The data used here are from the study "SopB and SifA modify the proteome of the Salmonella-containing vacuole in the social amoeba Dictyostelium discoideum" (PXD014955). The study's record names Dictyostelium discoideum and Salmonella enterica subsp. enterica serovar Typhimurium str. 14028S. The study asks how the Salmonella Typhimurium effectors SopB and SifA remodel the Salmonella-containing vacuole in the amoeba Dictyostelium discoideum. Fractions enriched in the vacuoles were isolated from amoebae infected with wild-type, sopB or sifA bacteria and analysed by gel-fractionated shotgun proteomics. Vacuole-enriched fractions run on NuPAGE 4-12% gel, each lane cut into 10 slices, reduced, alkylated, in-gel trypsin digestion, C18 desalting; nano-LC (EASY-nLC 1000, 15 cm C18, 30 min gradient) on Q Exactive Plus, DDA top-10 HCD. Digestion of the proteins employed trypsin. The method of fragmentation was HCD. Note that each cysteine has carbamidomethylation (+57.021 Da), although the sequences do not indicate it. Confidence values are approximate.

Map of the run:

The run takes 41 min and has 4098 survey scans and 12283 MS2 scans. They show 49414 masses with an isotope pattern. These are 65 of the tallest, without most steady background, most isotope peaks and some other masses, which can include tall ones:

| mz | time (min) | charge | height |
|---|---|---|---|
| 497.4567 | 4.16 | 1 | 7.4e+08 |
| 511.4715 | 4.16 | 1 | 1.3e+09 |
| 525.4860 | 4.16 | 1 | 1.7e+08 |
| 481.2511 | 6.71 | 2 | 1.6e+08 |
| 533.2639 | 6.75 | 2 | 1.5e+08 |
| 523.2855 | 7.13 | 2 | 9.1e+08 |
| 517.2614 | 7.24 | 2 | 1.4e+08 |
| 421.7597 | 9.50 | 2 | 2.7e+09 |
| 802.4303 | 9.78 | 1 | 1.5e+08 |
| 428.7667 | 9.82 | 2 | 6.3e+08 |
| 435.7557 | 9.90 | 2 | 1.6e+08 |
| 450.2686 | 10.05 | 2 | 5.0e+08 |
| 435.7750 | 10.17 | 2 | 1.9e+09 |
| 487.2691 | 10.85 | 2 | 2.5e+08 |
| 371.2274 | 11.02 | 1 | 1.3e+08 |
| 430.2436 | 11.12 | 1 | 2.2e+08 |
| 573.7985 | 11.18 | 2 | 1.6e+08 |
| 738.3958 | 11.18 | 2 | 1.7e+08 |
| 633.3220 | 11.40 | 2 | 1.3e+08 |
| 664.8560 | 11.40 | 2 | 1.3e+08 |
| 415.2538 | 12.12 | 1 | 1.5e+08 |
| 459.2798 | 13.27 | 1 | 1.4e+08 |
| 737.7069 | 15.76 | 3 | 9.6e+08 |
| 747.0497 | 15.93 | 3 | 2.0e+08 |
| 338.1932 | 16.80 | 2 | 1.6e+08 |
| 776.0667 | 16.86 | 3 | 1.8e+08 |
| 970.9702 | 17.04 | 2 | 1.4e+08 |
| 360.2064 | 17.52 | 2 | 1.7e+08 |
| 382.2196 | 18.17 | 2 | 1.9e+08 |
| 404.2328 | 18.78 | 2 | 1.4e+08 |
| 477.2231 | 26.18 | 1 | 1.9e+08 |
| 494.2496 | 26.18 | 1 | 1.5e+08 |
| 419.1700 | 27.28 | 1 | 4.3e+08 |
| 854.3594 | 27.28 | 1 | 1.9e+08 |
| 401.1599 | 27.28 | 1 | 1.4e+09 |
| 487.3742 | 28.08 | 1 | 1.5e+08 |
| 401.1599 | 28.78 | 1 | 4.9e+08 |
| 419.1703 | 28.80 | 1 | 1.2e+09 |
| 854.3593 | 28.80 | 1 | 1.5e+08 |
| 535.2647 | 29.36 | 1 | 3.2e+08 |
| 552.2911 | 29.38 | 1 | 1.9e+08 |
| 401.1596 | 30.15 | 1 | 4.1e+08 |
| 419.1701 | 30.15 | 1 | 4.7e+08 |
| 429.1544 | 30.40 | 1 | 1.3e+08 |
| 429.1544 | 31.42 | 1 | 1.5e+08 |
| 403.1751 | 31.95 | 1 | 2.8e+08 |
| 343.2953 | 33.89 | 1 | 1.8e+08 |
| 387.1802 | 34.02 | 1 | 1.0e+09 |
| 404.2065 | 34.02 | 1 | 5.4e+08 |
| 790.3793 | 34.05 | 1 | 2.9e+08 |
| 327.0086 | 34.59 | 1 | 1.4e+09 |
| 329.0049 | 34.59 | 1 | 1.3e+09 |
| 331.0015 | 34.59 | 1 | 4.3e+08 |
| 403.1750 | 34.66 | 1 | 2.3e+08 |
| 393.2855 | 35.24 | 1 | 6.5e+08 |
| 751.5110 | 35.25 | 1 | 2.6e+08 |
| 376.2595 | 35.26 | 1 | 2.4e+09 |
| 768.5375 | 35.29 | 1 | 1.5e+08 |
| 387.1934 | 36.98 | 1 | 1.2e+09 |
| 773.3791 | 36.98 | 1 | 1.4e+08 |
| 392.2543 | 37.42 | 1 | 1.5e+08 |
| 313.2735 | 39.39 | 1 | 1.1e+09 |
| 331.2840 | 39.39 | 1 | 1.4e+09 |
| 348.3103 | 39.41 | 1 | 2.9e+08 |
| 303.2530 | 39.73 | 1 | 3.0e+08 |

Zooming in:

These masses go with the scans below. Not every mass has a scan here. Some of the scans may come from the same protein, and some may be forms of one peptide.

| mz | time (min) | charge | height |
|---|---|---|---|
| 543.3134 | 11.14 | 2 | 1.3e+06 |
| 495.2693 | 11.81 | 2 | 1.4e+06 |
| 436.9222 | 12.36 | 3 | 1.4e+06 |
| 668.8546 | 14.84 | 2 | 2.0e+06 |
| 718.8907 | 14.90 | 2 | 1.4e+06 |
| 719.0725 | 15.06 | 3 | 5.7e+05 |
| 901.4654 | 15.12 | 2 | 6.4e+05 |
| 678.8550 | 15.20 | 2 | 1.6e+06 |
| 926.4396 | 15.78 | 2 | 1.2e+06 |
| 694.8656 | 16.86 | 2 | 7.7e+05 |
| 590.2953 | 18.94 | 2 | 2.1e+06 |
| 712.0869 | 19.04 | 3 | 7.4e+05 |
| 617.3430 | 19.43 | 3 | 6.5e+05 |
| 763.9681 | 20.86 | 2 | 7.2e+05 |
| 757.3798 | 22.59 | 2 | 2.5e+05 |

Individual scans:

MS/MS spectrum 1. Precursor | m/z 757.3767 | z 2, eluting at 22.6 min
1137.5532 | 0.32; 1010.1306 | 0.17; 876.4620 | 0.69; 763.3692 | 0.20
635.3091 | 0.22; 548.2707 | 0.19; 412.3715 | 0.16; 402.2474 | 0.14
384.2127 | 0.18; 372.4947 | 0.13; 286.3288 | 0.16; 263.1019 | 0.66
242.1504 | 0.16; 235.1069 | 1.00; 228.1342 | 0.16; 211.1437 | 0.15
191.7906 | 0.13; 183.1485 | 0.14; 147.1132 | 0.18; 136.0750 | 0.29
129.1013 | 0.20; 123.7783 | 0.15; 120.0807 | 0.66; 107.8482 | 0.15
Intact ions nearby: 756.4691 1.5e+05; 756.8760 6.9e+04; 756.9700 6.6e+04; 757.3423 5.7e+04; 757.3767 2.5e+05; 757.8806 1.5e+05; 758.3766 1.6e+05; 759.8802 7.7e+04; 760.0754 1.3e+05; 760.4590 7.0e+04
First choice: DFINFIQSCLQK as its M+1 isotope
Match confidence: 0.90
From: Serine/threonine-protein kinase dst2 (dst2, Q55GC2)
Peak assignments: 120.08 is immonium F, 129.10 is y1-H2O, 147.11 is y1, 228.13 is internal IN, 235.11 is a2, 242.15 is internal IQ, 263.10 is b2, 635.31 is y5, 763.37 is y6, 876.46 is y7, 1137.55 is y9

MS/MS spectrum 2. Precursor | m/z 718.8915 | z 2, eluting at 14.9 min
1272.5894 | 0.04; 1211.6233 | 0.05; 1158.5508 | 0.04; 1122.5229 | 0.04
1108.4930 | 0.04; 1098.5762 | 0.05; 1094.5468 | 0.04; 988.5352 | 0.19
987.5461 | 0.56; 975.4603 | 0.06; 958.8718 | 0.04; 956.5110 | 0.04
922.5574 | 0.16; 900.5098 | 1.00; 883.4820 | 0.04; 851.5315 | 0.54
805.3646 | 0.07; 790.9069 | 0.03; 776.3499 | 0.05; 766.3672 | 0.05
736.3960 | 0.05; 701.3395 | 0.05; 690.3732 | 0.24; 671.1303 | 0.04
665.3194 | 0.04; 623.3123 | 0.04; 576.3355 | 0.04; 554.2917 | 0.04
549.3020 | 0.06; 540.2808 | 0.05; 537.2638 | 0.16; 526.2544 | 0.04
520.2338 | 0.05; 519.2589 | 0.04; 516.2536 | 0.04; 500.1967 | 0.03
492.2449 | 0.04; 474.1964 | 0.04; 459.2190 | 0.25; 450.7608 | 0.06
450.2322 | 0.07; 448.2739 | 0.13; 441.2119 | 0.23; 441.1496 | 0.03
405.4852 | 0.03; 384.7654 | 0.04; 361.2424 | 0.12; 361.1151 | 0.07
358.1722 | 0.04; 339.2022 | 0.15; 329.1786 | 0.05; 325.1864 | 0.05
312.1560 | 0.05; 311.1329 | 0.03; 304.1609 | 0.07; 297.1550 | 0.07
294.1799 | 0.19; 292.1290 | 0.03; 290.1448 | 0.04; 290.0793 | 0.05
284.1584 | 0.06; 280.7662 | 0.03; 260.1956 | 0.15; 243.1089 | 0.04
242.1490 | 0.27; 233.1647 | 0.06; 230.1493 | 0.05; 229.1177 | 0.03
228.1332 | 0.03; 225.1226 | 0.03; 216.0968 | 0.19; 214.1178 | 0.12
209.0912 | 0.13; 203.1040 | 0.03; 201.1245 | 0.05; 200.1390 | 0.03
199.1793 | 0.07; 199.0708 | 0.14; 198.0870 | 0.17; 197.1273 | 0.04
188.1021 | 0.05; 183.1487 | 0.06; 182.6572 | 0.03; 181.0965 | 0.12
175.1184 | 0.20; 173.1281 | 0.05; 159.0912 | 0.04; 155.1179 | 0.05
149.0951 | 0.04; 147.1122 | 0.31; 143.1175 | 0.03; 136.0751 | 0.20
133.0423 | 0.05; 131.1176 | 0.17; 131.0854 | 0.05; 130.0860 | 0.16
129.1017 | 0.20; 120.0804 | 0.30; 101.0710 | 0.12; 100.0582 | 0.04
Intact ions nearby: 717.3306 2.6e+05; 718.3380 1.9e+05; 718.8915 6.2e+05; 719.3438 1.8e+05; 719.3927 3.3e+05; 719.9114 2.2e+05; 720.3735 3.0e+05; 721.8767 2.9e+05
First choice: (-17.03)-QPIQSPINQSTIK
Match confidence: 0.99
From: DUF1683 family protein (DDB_G0287157, Q54KR2)
Peak assignments: 101.07 is immonium Q, 129.10 is y1-H2O, 130.09 is y1-NH3, 147.11 is y1, 181.10 is a2, 209.09 is b2, 260.20 is y2, 294.18 is a3, 304.16 is b3-H2O, 325.19 is internal PIN, 329.18 is internal IQS, 339.20 is internal PIQ, 361.24 is y3, 448.27 is y4, 450.23 is b4, 450.76 is y8++, 519.26 is b5-H2O, 520.23 is b5-NH3, 537.26 is b5, 549.30 is y10-H2O++, 576.34 is y5, 690.37 is y6, 883.48 is y8-NH3, 900.51 is y8, 987.55 is y9, 1098.58 is y10-NH3

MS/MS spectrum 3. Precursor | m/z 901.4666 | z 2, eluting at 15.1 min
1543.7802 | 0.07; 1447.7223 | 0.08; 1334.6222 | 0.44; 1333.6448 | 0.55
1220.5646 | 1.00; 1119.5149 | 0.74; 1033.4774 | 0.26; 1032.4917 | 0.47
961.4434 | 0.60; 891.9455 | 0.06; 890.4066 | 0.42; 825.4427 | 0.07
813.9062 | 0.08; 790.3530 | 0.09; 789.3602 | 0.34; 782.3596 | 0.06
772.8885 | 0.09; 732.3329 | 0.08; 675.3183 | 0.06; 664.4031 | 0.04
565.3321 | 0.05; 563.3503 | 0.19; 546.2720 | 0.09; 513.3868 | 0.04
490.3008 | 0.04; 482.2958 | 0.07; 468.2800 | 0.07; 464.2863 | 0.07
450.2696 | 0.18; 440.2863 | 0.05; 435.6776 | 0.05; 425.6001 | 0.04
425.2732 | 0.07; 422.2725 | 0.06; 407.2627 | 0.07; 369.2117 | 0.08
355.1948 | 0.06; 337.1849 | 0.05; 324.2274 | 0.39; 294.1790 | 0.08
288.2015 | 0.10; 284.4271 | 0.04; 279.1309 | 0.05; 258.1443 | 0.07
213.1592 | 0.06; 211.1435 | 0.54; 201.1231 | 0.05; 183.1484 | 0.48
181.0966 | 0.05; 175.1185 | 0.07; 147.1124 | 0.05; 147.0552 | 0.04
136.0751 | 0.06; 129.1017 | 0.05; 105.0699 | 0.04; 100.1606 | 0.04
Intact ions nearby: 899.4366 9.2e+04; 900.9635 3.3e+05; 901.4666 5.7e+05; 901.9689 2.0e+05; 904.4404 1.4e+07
First choice: VGTPILTSAATGGEAGGWR as its M+1 isotope
Match confidence: 0.99
From: DUF1683 family protein (DDB_G0287157, Q54KR2)
Peak assignments: 129.10 is a2, 175.12 is y1, 183.15 is internal PI-CO, 211.14 is internal PI, 258.14 is b3, 324.23 is internal PIL, 337.18 is b4-H2O, 355.19 is b4, 369.21 is internal GTPI, 425.27 is internal TPIL, 440.29 is a5, 450.27 is b5-H2O, 468.28 is b5, 546.27 is y5, 563.35 is b6-H2O, 664.40 is b7-H2O, 675.32 is y6, 732.33 is y7, 789.36 is y8, 813.91 is y17-H2O++, 890.41 is y9, 961.44 is y10, 1032.49 is y11, 1119.51 is y12, 1220.56 is y13, 1333.64 is y14, 1543.78 is y16

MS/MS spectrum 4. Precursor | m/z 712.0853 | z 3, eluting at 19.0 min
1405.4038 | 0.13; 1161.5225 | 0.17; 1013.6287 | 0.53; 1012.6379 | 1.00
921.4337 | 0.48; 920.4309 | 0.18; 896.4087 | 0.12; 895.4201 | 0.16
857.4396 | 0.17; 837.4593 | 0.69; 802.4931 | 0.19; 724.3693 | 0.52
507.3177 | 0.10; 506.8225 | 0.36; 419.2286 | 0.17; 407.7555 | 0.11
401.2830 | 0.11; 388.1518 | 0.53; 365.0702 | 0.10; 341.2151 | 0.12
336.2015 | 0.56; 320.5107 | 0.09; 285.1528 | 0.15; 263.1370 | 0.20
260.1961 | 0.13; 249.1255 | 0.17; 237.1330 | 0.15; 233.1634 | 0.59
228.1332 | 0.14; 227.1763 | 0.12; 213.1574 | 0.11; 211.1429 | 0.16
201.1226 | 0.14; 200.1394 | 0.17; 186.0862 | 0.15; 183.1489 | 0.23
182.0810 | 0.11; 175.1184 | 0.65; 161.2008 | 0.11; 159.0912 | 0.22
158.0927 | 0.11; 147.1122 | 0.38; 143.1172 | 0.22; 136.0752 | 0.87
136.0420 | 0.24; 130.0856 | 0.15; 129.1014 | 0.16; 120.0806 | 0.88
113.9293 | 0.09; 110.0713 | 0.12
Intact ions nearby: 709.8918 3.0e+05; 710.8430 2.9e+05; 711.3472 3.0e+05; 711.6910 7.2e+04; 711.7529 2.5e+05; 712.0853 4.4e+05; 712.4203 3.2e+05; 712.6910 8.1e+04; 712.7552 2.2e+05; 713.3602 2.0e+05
First choice: VHVPSFGIVGQPLTQSIIIK as its M+1 isotope
Match confidence: 0.90
From: DUF1683 family protein (DDB_G0287157, Q54KR2)
Peak assignments: 110.07 is immonium H, 120.08 is immonium F, 129.10 is y1-H2O, 130.09 is y1-NH3, 147.11 is y1, 237.13 is b2, 260.20 is y2, 285.15 is internal VGQ, 336.20 is b3, 419.23 is b8++, 506.82 is y9++, 724.37 is b7, 802.49 is y7, 837.46 is b8, 1012.64 is y9

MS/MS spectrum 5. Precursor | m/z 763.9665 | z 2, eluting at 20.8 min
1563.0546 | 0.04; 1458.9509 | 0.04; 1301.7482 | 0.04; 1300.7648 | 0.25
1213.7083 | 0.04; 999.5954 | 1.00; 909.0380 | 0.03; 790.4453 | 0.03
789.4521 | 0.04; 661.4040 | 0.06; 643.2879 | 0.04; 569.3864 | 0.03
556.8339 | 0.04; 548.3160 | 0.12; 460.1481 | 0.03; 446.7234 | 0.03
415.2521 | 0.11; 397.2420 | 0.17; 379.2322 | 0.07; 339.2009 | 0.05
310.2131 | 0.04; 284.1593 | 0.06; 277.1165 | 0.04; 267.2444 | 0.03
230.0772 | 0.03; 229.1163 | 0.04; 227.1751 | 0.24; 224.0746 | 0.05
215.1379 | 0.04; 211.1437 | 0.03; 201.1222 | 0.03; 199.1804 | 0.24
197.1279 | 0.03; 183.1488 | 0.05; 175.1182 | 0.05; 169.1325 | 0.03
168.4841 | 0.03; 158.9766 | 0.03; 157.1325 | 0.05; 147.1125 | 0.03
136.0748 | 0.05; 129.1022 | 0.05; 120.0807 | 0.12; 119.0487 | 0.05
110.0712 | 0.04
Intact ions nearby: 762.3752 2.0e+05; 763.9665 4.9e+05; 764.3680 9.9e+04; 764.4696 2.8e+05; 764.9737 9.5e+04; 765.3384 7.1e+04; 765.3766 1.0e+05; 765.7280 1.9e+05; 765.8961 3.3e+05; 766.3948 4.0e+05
First choice: IISTLPIQLPYIR
Match confidence: 0.99
From: DUF1683 family protein (DDB_G0287157, Q54KR2)
Peak assignments: 136.07 is immonium Y, 175.12 is y1, 183.15 is internal LP-CO, 197.13 is internal TL-H2O, 199.18 is a2, 201.12 is internal IS, 211.14 is internal LP, 215.14 is internal TL, 227.18 is b2, 339.20 is internal PIQ, 397.24 is b4-H2O, 415.25 is b4, 548.32 is y4, 556.83 is y9++, 661.40 is y5, 789.45 is y6, 999.60 is y8, 1213.71 is y10, 1300.76 is y11

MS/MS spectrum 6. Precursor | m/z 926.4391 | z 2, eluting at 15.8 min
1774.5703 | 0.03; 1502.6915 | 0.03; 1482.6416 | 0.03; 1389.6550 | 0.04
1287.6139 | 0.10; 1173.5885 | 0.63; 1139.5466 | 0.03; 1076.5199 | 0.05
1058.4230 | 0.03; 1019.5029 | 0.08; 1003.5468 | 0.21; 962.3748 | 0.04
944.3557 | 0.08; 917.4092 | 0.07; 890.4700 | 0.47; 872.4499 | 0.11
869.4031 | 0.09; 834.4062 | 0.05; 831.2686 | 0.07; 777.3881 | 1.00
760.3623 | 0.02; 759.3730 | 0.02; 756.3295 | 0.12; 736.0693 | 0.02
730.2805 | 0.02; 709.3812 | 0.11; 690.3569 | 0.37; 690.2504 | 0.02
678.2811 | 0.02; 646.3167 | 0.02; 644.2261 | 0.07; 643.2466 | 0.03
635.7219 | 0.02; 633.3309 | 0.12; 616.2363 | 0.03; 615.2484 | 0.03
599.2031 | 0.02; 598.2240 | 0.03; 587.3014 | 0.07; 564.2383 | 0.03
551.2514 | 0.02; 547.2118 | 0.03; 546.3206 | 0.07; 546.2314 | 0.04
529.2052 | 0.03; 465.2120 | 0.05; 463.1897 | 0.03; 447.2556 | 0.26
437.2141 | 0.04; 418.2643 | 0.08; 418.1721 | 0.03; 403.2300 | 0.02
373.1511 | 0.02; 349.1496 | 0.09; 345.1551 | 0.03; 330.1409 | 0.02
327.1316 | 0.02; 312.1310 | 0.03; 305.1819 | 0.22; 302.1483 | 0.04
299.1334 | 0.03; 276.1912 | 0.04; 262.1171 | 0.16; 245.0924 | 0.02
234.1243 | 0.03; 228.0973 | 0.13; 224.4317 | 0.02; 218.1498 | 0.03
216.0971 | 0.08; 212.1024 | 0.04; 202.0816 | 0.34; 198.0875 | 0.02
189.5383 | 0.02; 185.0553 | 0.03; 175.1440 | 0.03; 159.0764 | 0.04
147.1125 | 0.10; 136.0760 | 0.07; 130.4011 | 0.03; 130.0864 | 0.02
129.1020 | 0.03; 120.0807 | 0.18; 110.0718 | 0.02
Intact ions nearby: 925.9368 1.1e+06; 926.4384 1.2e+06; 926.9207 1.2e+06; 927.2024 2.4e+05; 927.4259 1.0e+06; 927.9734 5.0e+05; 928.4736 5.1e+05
First choice: SNFNTNPGFYYQISAK as its M+1 isotope
Match confidence: 0.99
From: DUF1683 family protein (DDB_G0287157, Q54KR2)
Peak assignments: 120.08 is immonium F, 129.10 is y1-H2O, 130.09 is y1-NH3, 136.08 is immonium Y, 147.11 is y1, 185.06 is b2-NH3, 202.08 is b2, 218.15 is y2, 302.15 is internal PGF, 305.18 is y3, 312.13 is internal NTN-H2O, 330.14 is internal NTN, 349.15 is b3, 418.26 is y4, 463.19 is b4, 465.21 is internal PGFY, 546.23 is b5-H2O, 546.32 is y5, 547.21 is b5-NH3, 564.24 is b5, 587.30 is y10++, 678.28 is b6, 709.38 is y6, 756.33 is internal PGFYYQ, 872.45 is y7, 917.41 is precursor-NH3++, 1019.50 is y8, 1076.52 is y9, 1173.59 is y10, 1287.61 is y11

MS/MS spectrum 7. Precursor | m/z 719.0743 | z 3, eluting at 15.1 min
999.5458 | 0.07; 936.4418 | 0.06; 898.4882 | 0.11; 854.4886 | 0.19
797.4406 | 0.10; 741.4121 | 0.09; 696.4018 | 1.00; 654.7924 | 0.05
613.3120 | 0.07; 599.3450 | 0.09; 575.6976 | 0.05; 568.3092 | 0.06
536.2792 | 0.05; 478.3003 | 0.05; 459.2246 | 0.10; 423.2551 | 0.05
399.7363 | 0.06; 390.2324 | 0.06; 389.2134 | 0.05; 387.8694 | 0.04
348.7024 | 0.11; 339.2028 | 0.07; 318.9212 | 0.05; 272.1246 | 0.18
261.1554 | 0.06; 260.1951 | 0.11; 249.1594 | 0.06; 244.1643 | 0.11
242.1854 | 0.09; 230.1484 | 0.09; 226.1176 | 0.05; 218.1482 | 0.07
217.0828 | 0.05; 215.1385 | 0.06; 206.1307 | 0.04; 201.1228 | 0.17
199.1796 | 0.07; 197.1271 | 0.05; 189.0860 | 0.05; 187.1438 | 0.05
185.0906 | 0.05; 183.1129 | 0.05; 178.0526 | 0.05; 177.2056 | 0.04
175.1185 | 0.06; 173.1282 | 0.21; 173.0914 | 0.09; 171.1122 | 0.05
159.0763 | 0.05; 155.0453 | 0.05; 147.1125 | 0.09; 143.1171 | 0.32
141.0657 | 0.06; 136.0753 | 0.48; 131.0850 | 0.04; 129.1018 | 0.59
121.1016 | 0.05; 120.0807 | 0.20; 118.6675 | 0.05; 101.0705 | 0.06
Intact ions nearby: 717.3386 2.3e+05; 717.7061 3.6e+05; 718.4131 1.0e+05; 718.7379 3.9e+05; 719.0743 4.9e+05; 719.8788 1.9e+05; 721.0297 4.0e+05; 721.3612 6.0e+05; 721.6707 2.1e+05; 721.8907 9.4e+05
First choice: IKDPSSLLISTTTTPPIQNK as its M+1 isotope
Match confidence: 0.99
From: DUF1683 family protein (DDB_G0287157, Q54KR2)
Peak assignments: 101.07 is immonium Q, 129.10 is y1-H2O, 147.11 is y1, 242.19 is b2, 261.16 is y2, 272.12 is internal PSS, 339.20 is b3-H2O, 348.70 is y6++, 389.21 is y3, 599.35 is y5, 696.40 is y6, 741.41 is b7, 797.44 is y7, 854.49 is b8, 898.49 is y8, 999.55 is y9

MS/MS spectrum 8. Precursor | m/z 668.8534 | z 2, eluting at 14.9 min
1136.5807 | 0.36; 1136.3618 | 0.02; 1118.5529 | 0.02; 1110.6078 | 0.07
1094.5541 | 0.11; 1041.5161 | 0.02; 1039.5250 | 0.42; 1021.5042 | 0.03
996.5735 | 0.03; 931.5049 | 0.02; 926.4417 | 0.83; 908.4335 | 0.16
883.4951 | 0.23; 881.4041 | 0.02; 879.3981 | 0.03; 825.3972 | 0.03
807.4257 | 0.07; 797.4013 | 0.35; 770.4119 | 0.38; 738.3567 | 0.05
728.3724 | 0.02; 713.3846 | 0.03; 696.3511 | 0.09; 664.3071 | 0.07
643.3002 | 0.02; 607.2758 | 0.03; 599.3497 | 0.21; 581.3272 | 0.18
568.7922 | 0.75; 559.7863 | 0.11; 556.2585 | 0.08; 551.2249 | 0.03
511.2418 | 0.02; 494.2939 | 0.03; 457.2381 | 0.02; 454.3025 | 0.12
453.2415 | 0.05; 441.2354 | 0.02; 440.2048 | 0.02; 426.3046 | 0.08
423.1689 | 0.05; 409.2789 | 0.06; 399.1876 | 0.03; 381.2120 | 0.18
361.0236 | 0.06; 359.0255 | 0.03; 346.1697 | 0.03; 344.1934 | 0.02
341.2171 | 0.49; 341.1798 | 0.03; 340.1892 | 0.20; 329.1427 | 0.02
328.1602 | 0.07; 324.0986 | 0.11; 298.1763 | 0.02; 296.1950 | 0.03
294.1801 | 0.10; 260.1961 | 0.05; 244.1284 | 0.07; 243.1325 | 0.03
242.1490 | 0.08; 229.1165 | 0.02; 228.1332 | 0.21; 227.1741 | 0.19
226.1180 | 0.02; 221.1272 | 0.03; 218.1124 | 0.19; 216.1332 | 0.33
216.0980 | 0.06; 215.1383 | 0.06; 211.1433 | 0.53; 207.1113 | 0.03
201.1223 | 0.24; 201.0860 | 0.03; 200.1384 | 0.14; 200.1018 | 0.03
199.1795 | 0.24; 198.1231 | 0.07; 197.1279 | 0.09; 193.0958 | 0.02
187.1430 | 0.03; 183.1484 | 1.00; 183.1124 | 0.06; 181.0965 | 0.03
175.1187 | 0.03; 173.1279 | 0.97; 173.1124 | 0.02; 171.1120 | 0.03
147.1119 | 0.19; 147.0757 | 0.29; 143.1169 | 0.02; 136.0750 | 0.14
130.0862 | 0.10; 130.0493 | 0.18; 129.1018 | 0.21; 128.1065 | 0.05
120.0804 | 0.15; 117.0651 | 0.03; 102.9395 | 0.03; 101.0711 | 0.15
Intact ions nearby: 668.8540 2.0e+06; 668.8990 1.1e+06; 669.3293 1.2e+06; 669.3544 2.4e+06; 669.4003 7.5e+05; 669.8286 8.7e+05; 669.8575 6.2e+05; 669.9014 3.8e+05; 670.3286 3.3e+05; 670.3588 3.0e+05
First choice: TVPLETDSLSFK
Match confidence: 0.99
From: DUF1683 family protein (DDB_G0287157, Q54KR2)
Peak assignments: 120.08 is immonium F, 129.10 is y1-H2O, 130.09 is y1-NH3, 147.11 is y1, 173.13 is a2, 183.11 is b2-H2O, 183.15 is internal PL-CO, 197.13 is internal VP, 201.12 is b2, 211.14 is internal PL, 215.14 is internal LE-CO, 243.13 is internal LE, 294.18 is y2, 298.18 is b3, 381.21 is y3, 441.24 is internal PLET, 494.29 is y4, 556.26 is internal PLETD, 559.79 is y10-H2O++, 568.79 is y10++, 581.33 is y5, 696.35 is y6, 738.36 is b7-H2O, 797.40 is y7, 825.40 is b8-H2O, 908.43 is y8-H2O, 926.44 is y8, 1021.50 is y9-H2O, 1039.53 is y9, 1136.58 is y10

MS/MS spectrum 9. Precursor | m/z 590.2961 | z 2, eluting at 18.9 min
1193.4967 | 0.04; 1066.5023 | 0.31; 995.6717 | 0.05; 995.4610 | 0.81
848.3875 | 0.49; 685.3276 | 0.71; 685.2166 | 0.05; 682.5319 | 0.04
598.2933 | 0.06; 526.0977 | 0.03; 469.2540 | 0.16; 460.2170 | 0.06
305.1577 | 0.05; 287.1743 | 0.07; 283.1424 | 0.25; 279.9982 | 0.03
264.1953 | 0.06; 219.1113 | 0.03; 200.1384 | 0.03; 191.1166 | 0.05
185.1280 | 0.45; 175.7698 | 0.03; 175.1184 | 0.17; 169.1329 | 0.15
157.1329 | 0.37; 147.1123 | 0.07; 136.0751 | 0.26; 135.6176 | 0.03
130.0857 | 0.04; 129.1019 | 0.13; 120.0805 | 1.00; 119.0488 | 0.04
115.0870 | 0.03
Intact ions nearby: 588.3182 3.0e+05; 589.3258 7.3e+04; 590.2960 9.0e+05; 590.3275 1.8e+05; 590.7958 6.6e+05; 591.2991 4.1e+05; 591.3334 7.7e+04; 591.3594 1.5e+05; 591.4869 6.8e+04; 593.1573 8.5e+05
First choice: IAFYSEFFR
Match confidence: 0.99
From: DUF1683 family protein (DDB_G0287157, Q54KR2)
Peak assignments: 120.08 is immonium F, 136.08 is immonium Y, 157.13 is a2, 175.12 is y1, 185.13 is b2, 191.12 is internal AF-CO, 219.11 is internal AF, 305.16 is y2-NH3, 469.25 is y3, 598.29 is y4, 685.33 is y5, 848.39 is y6, 995.46 is y7, 1066.50 is y8

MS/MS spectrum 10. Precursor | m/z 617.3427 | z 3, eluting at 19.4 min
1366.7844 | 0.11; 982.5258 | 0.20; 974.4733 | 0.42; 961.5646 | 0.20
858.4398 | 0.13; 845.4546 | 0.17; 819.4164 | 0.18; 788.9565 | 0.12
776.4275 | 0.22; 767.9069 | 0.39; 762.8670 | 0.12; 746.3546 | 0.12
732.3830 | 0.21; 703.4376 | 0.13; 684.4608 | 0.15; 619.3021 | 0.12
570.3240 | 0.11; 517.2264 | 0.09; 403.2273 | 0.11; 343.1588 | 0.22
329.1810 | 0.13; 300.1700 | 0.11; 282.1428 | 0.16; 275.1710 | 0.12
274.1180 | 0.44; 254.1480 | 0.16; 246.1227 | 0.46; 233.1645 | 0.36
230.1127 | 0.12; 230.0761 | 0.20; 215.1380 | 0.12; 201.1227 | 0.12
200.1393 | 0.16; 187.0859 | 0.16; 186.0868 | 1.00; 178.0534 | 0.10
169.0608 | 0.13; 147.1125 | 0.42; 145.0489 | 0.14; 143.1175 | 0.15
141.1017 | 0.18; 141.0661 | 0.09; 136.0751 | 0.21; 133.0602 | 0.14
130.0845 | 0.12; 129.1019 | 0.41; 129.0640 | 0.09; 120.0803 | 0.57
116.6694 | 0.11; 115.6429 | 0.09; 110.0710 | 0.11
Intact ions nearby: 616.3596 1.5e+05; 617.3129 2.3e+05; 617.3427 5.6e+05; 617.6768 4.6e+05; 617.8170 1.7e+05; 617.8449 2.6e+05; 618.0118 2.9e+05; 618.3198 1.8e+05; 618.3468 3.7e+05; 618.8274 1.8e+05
First choice: ANIQNTIIHILTDGAQK
Match confidence: 0.98
From: DUF1683 family protein (DDB_G0287157, Q54KR2)
Peak assignments: 110.07 is immonium H, 129.10 is y1-H2O, 130.08 is y1-NH3, 147.11 is y1, 169.06 is b2-NH3, 186.09 is b2, 275.17 is y2, 282.14 is b3-NH3, 329.18 is y3-NH3, 403.23 is y4, 619.30 is y6, 732.38 is y7, 767.91 is y14-NH3++, 776.43 is y14++, 982.53 is y9

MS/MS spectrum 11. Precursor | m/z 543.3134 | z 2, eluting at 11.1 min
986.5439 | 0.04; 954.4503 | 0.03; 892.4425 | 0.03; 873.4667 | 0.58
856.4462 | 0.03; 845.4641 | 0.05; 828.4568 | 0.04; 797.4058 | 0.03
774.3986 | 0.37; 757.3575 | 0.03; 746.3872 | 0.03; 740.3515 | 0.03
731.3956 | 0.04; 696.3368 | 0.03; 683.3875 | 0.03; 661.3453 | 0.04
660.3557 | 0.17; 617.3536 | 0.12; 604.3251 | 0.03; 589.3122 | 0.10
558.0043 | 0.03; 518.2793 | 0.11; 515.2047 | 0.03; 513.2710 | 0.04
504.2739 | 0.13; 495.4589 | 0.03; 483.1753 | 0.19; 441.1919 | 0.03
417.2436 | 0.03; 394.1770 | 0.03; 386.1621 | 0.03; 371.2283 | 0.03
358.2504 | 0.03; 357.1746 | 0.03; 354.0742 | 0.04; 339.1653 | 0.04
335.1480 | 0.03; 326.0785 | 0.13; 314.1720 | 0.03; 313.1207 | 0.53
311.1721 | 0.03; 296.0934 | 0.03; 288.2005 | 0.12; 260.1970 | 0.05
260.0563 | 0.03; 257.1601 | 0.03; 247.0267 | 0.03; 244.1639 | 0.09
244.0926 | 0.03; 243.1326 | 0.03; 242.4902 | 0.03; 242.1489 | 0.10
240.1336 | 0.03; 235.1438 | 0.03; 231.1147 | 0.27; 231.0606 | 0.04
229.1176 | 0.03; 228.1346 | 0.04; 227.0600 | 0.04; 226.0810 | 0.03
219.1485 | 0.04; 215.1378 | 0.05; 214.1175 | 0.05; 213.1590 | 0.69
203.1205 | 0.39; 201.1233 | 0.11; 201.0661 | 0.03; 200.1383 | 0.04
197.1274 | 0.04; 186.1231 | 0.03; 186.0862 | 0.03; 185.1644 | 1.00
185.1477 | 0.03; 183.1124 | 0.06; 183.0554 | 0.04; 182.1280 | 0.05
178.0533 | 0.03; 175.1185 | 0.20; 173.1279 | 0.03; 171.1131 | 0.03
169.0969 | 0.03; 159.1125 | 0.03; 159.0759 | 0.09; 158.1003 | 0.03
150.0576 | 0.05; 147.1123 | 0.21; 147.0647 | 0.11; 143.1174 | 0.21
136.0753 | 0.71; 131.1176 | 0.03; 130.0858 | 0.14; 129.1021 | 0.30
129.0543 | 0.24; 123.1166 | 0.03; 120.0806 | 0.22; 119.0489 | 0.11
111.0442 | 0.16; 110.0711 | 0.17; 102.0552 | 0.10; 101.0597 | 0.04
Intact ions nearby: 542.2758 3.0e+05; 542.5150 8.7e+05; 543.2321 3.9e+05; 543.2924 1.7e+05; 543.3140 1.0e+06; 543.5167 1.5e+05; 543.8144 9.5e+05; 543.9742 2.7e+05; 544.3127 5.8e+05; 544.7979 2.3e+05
First choice: VLVNAAEELK
Match confidence: 0.99
From: Guanine nucleotide-binding protein alpha-1 subunit (gpaA, P16894)
Peak assignments: 102.06 is immonium E, 129.10 is y1-H2O, 130.09 is y1-NH3, 147.11 is y1, 185.16 is a2, 213.16 is b2, 260.20 is y2, 371.23 is y3-H2O, 518.28 is y4, 589.31 is y5, 660.36 is y6, 774.40 is y7, 856.45 is y8-NH3, 873.47 is y8, 986.54 is y9

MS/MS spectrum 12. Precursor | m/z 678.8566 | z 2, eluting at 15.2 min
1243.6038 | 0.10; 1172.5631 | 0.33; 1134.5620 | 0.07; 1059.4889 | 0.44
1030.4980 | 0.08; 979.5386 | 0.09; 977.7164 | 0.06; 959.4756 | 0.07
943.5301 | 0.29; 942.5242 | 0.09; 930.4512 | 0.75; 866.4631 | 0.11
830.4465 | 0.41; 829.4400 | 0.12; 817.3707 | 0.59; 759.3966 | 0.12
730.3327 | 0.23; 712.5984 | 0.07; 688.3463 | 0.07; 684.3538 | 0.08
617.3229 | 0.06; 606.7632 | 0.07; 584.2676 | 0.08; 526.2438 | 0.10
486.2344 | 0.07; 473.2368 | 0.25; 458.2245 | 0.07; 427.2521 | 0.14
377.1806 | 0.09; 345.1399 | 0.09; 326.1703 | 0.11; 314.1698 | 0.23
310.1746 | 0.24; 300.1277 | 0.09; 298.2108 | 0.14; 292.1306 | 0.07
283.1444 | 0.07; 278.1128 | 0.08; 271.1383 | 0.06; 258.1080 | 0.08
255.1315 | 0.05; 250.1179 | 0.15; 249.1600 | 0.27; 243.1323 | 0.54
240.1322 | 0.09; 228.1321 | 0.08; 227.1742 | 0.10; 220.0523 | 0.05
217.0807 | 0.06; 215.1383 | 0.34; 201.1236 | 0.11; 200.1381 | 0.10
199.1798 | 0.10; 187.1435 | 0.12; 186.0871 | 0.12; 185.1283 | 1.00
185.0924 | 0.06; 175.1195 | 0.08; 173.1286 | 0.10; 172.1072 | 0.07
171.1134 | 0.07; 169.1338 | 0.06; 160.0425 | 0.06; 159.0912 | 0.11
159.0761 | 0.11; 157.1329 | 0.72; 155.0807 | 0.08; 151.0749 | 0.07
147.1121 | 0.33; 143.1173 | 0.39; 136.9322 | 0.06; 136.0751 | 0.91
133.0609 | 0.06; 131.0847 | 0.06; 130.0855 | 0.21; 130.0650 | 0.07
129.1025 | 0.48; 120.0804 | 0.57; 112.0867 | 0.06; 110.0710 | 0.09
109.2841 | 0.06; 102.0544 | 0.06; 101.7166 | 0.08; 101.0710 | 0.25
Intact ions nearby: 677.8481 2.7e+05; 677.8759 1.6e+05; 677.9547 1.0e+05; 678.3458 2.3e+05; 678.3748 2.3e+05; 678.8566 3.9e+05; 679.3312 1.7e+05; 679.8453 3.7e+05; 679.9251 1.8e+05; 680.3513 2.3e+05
First choice: LALELSEQYYK
Match confidence: 0.99
From: DUF1683 family protein (DDB_G0287157, Q54KR2)
Peak assignments: 101.07 is immonium Q, 102.05 is immonium E, 129.10 is y1-H2O, 130.09 is y1-NH3, 136.08 is immonium Y, 147.11 is y1, 157.13 is a2, 173.13 is internal LS-CO, 185.13 is b2, 201.12 is internal LS, 215.14 is internal LE-CO, 217.08 is internal SE, 243.13 is internal LE, 258.11 is internal EQ, 298.21 is b3, 310.17 is y2, 314.17 is internal ALE, 345.14 is internal SEQ, 427.25 is b4, 458.22 is internal LSEQ, 473.24 is y3, 584.27 is y4-NH3, 730.33 is y5, 817.37 is y6, 866.46 is b8-H2O, 930.45 is y7, 1030.50 is b9-NH3, 1059.49 is y8, 1172.56 is y9, 1243.60 is y10

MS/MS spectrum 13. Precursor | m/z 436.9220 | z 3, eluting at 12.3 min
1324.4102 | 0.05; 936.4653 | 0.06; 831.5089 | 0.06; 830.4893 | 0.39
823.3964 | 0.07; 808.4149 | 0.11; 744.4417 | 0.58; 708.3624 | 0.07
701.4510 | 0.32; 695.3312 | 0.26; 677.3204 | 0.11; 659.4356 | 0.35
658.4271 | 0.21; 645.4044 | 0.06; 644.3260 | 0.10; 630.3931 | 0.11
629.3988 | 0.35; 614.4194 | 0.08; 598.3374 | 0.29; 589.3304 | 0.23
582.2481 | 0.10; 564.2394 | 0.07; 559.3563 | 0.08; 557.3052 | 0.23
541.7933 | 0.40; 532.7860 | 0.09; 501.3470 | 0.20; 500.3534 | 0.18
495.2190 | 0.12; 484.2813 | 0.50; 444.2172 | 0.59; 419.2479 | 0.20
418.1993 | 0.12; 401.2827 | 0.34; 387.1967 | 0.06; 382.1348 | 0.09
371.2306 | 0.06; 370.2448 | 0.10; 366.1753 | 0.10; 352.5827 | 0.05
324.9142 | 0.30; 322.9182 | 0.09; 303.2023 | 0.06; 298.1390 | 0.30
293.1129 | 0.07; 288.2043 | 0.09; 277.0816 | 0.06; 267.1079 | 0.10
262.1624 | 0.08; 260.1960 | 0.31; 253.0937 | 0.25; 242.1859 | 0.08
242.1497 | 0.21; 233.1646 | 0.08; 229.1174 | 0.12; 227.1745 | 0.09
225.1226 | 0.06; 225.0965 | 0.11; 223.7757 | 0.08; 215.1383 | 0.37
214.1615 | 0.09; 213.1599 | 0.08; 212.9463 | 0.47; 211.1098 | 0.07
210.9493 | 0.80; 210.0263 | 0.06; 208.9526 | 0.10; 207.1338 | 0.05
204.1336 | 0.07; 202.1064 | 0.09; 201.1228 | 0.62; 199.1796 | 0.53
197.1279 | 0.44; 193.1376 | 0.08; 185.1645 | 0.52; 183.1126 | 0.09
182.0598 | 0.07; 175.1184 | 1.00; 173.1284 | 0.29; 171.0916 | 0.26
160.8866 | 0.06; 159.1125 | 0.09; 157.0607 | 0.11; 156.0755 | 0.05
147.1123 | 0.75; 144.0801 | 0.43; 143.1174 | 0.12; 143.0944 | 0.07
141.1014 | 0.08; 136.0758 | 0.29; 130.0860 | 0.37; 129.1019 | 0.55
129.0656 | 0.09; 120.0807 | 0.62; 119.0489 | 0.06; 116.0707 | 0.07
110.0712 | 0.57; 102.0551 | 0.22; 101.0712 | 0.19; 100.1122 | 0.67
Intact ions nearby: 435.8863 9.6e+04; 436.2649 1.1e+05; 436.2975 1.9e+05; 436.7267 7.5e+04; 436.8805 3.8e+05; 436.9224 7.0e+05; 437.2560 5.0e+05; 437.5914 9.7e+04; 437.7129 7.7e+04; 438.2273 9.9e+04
First choice: ILDHESLIQIK
Match confidence: 0.99
From: DUF1683 family protein (DDB_G0287157, Q54KR2)
Peak assignments: 101.07 is immonium Q, 102.06 is immonium E, 110.07 is immonium H, 129.10 is y1-H2O, 130.09 is y1-NH3, 147.11 is y1, 199.18 is a2, 227.17 is b2, 242.19 is y2-H2O, 260.20 is y2, 366.18 is internal LDH, 370.24 is y3-H2O, 371.23 is y3-NH3, 382.13 is internal DHE, 484.28 is y8++, 495.22 is internal LDHE, 532.79 is y9-H2O++, 541.79 is y9++, 589.33 is y10-H2O++, 598.34 is y10++, 614.42 is y5, 677.32 is b6-H2O, 695.33 is b6, 701.45 is y6, 808.41 is b7, 830.49 is y7

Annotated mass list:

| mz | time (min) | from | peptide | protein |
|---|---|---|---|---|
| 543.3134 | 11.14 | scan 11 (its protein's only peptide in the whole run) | VLVNAAEELK | gpaA (rests on one peptide) |
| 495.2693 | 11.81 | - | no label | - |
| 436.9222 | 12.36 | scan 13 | ILDHESLIQIK | DUF1683 family protein (Q54KR2) |
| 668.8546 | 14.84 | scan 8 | TVPLETDSLSFK | DUF1683 family protein (Q54KR2) |
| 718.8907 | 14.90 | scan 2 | (-17.03)-QPIQSPINQSTIK | DUF1683 family protein (Q54KR2) |
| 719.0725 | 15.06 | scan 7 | IKDPSSLLISTTTTPPIQNK as its M+1 isotope | DUF1683 family protein (Q54KR2) |
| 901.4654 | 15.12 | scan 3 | VGTPILTSAATGGEAGGWR as its M+1 isotope | DUF1683 family protein (Q54KR2) |
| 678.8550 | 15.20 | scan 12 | LALELSEQYYK | DUF1683 family protein (Q54KR2) |
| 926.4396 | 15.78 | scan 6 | SNFNTNPGFYYQISAK as its M+1 isotope | DUF1683 family protein (Q54KR2) |
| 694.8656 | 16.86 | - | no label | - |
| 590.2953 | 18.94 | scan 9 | IAFYSEFFR | DUF1683 family protein (Q54KR2) |
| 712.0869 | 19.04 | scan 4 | VHVPSFGIVGQPLTQSIIIK as its M+1 isotope | DUF1683 family protein (Q54KR2) |
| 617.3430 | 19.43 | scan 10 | ANIQNTIIHILTDGAQK | DUF1683 family protein (Q54KR2) |
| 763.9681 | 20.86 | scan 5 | IISTLPIQLPYIR | DUF1683 family protein (Q54KR2) |
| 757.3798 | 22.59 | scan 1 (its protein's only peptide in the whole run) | DFINFIQSCLQK as its M+1 isotope | dst2 (rests on one peptide) |

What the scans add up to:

- Scans 2, 3, 4, 5, 6, 7, 8, 9, 10, 12 and 13: 11 peptides of DUF1683 family protein (DDB_G0287157, Q54KR2). These scans cover residues 129-147, 158-169, 285-295, 321-329, 573-588, 794-810, 885-897, 970-989, 1027-1037, 1389-1401 and 1411-1430 of its 1524 residues.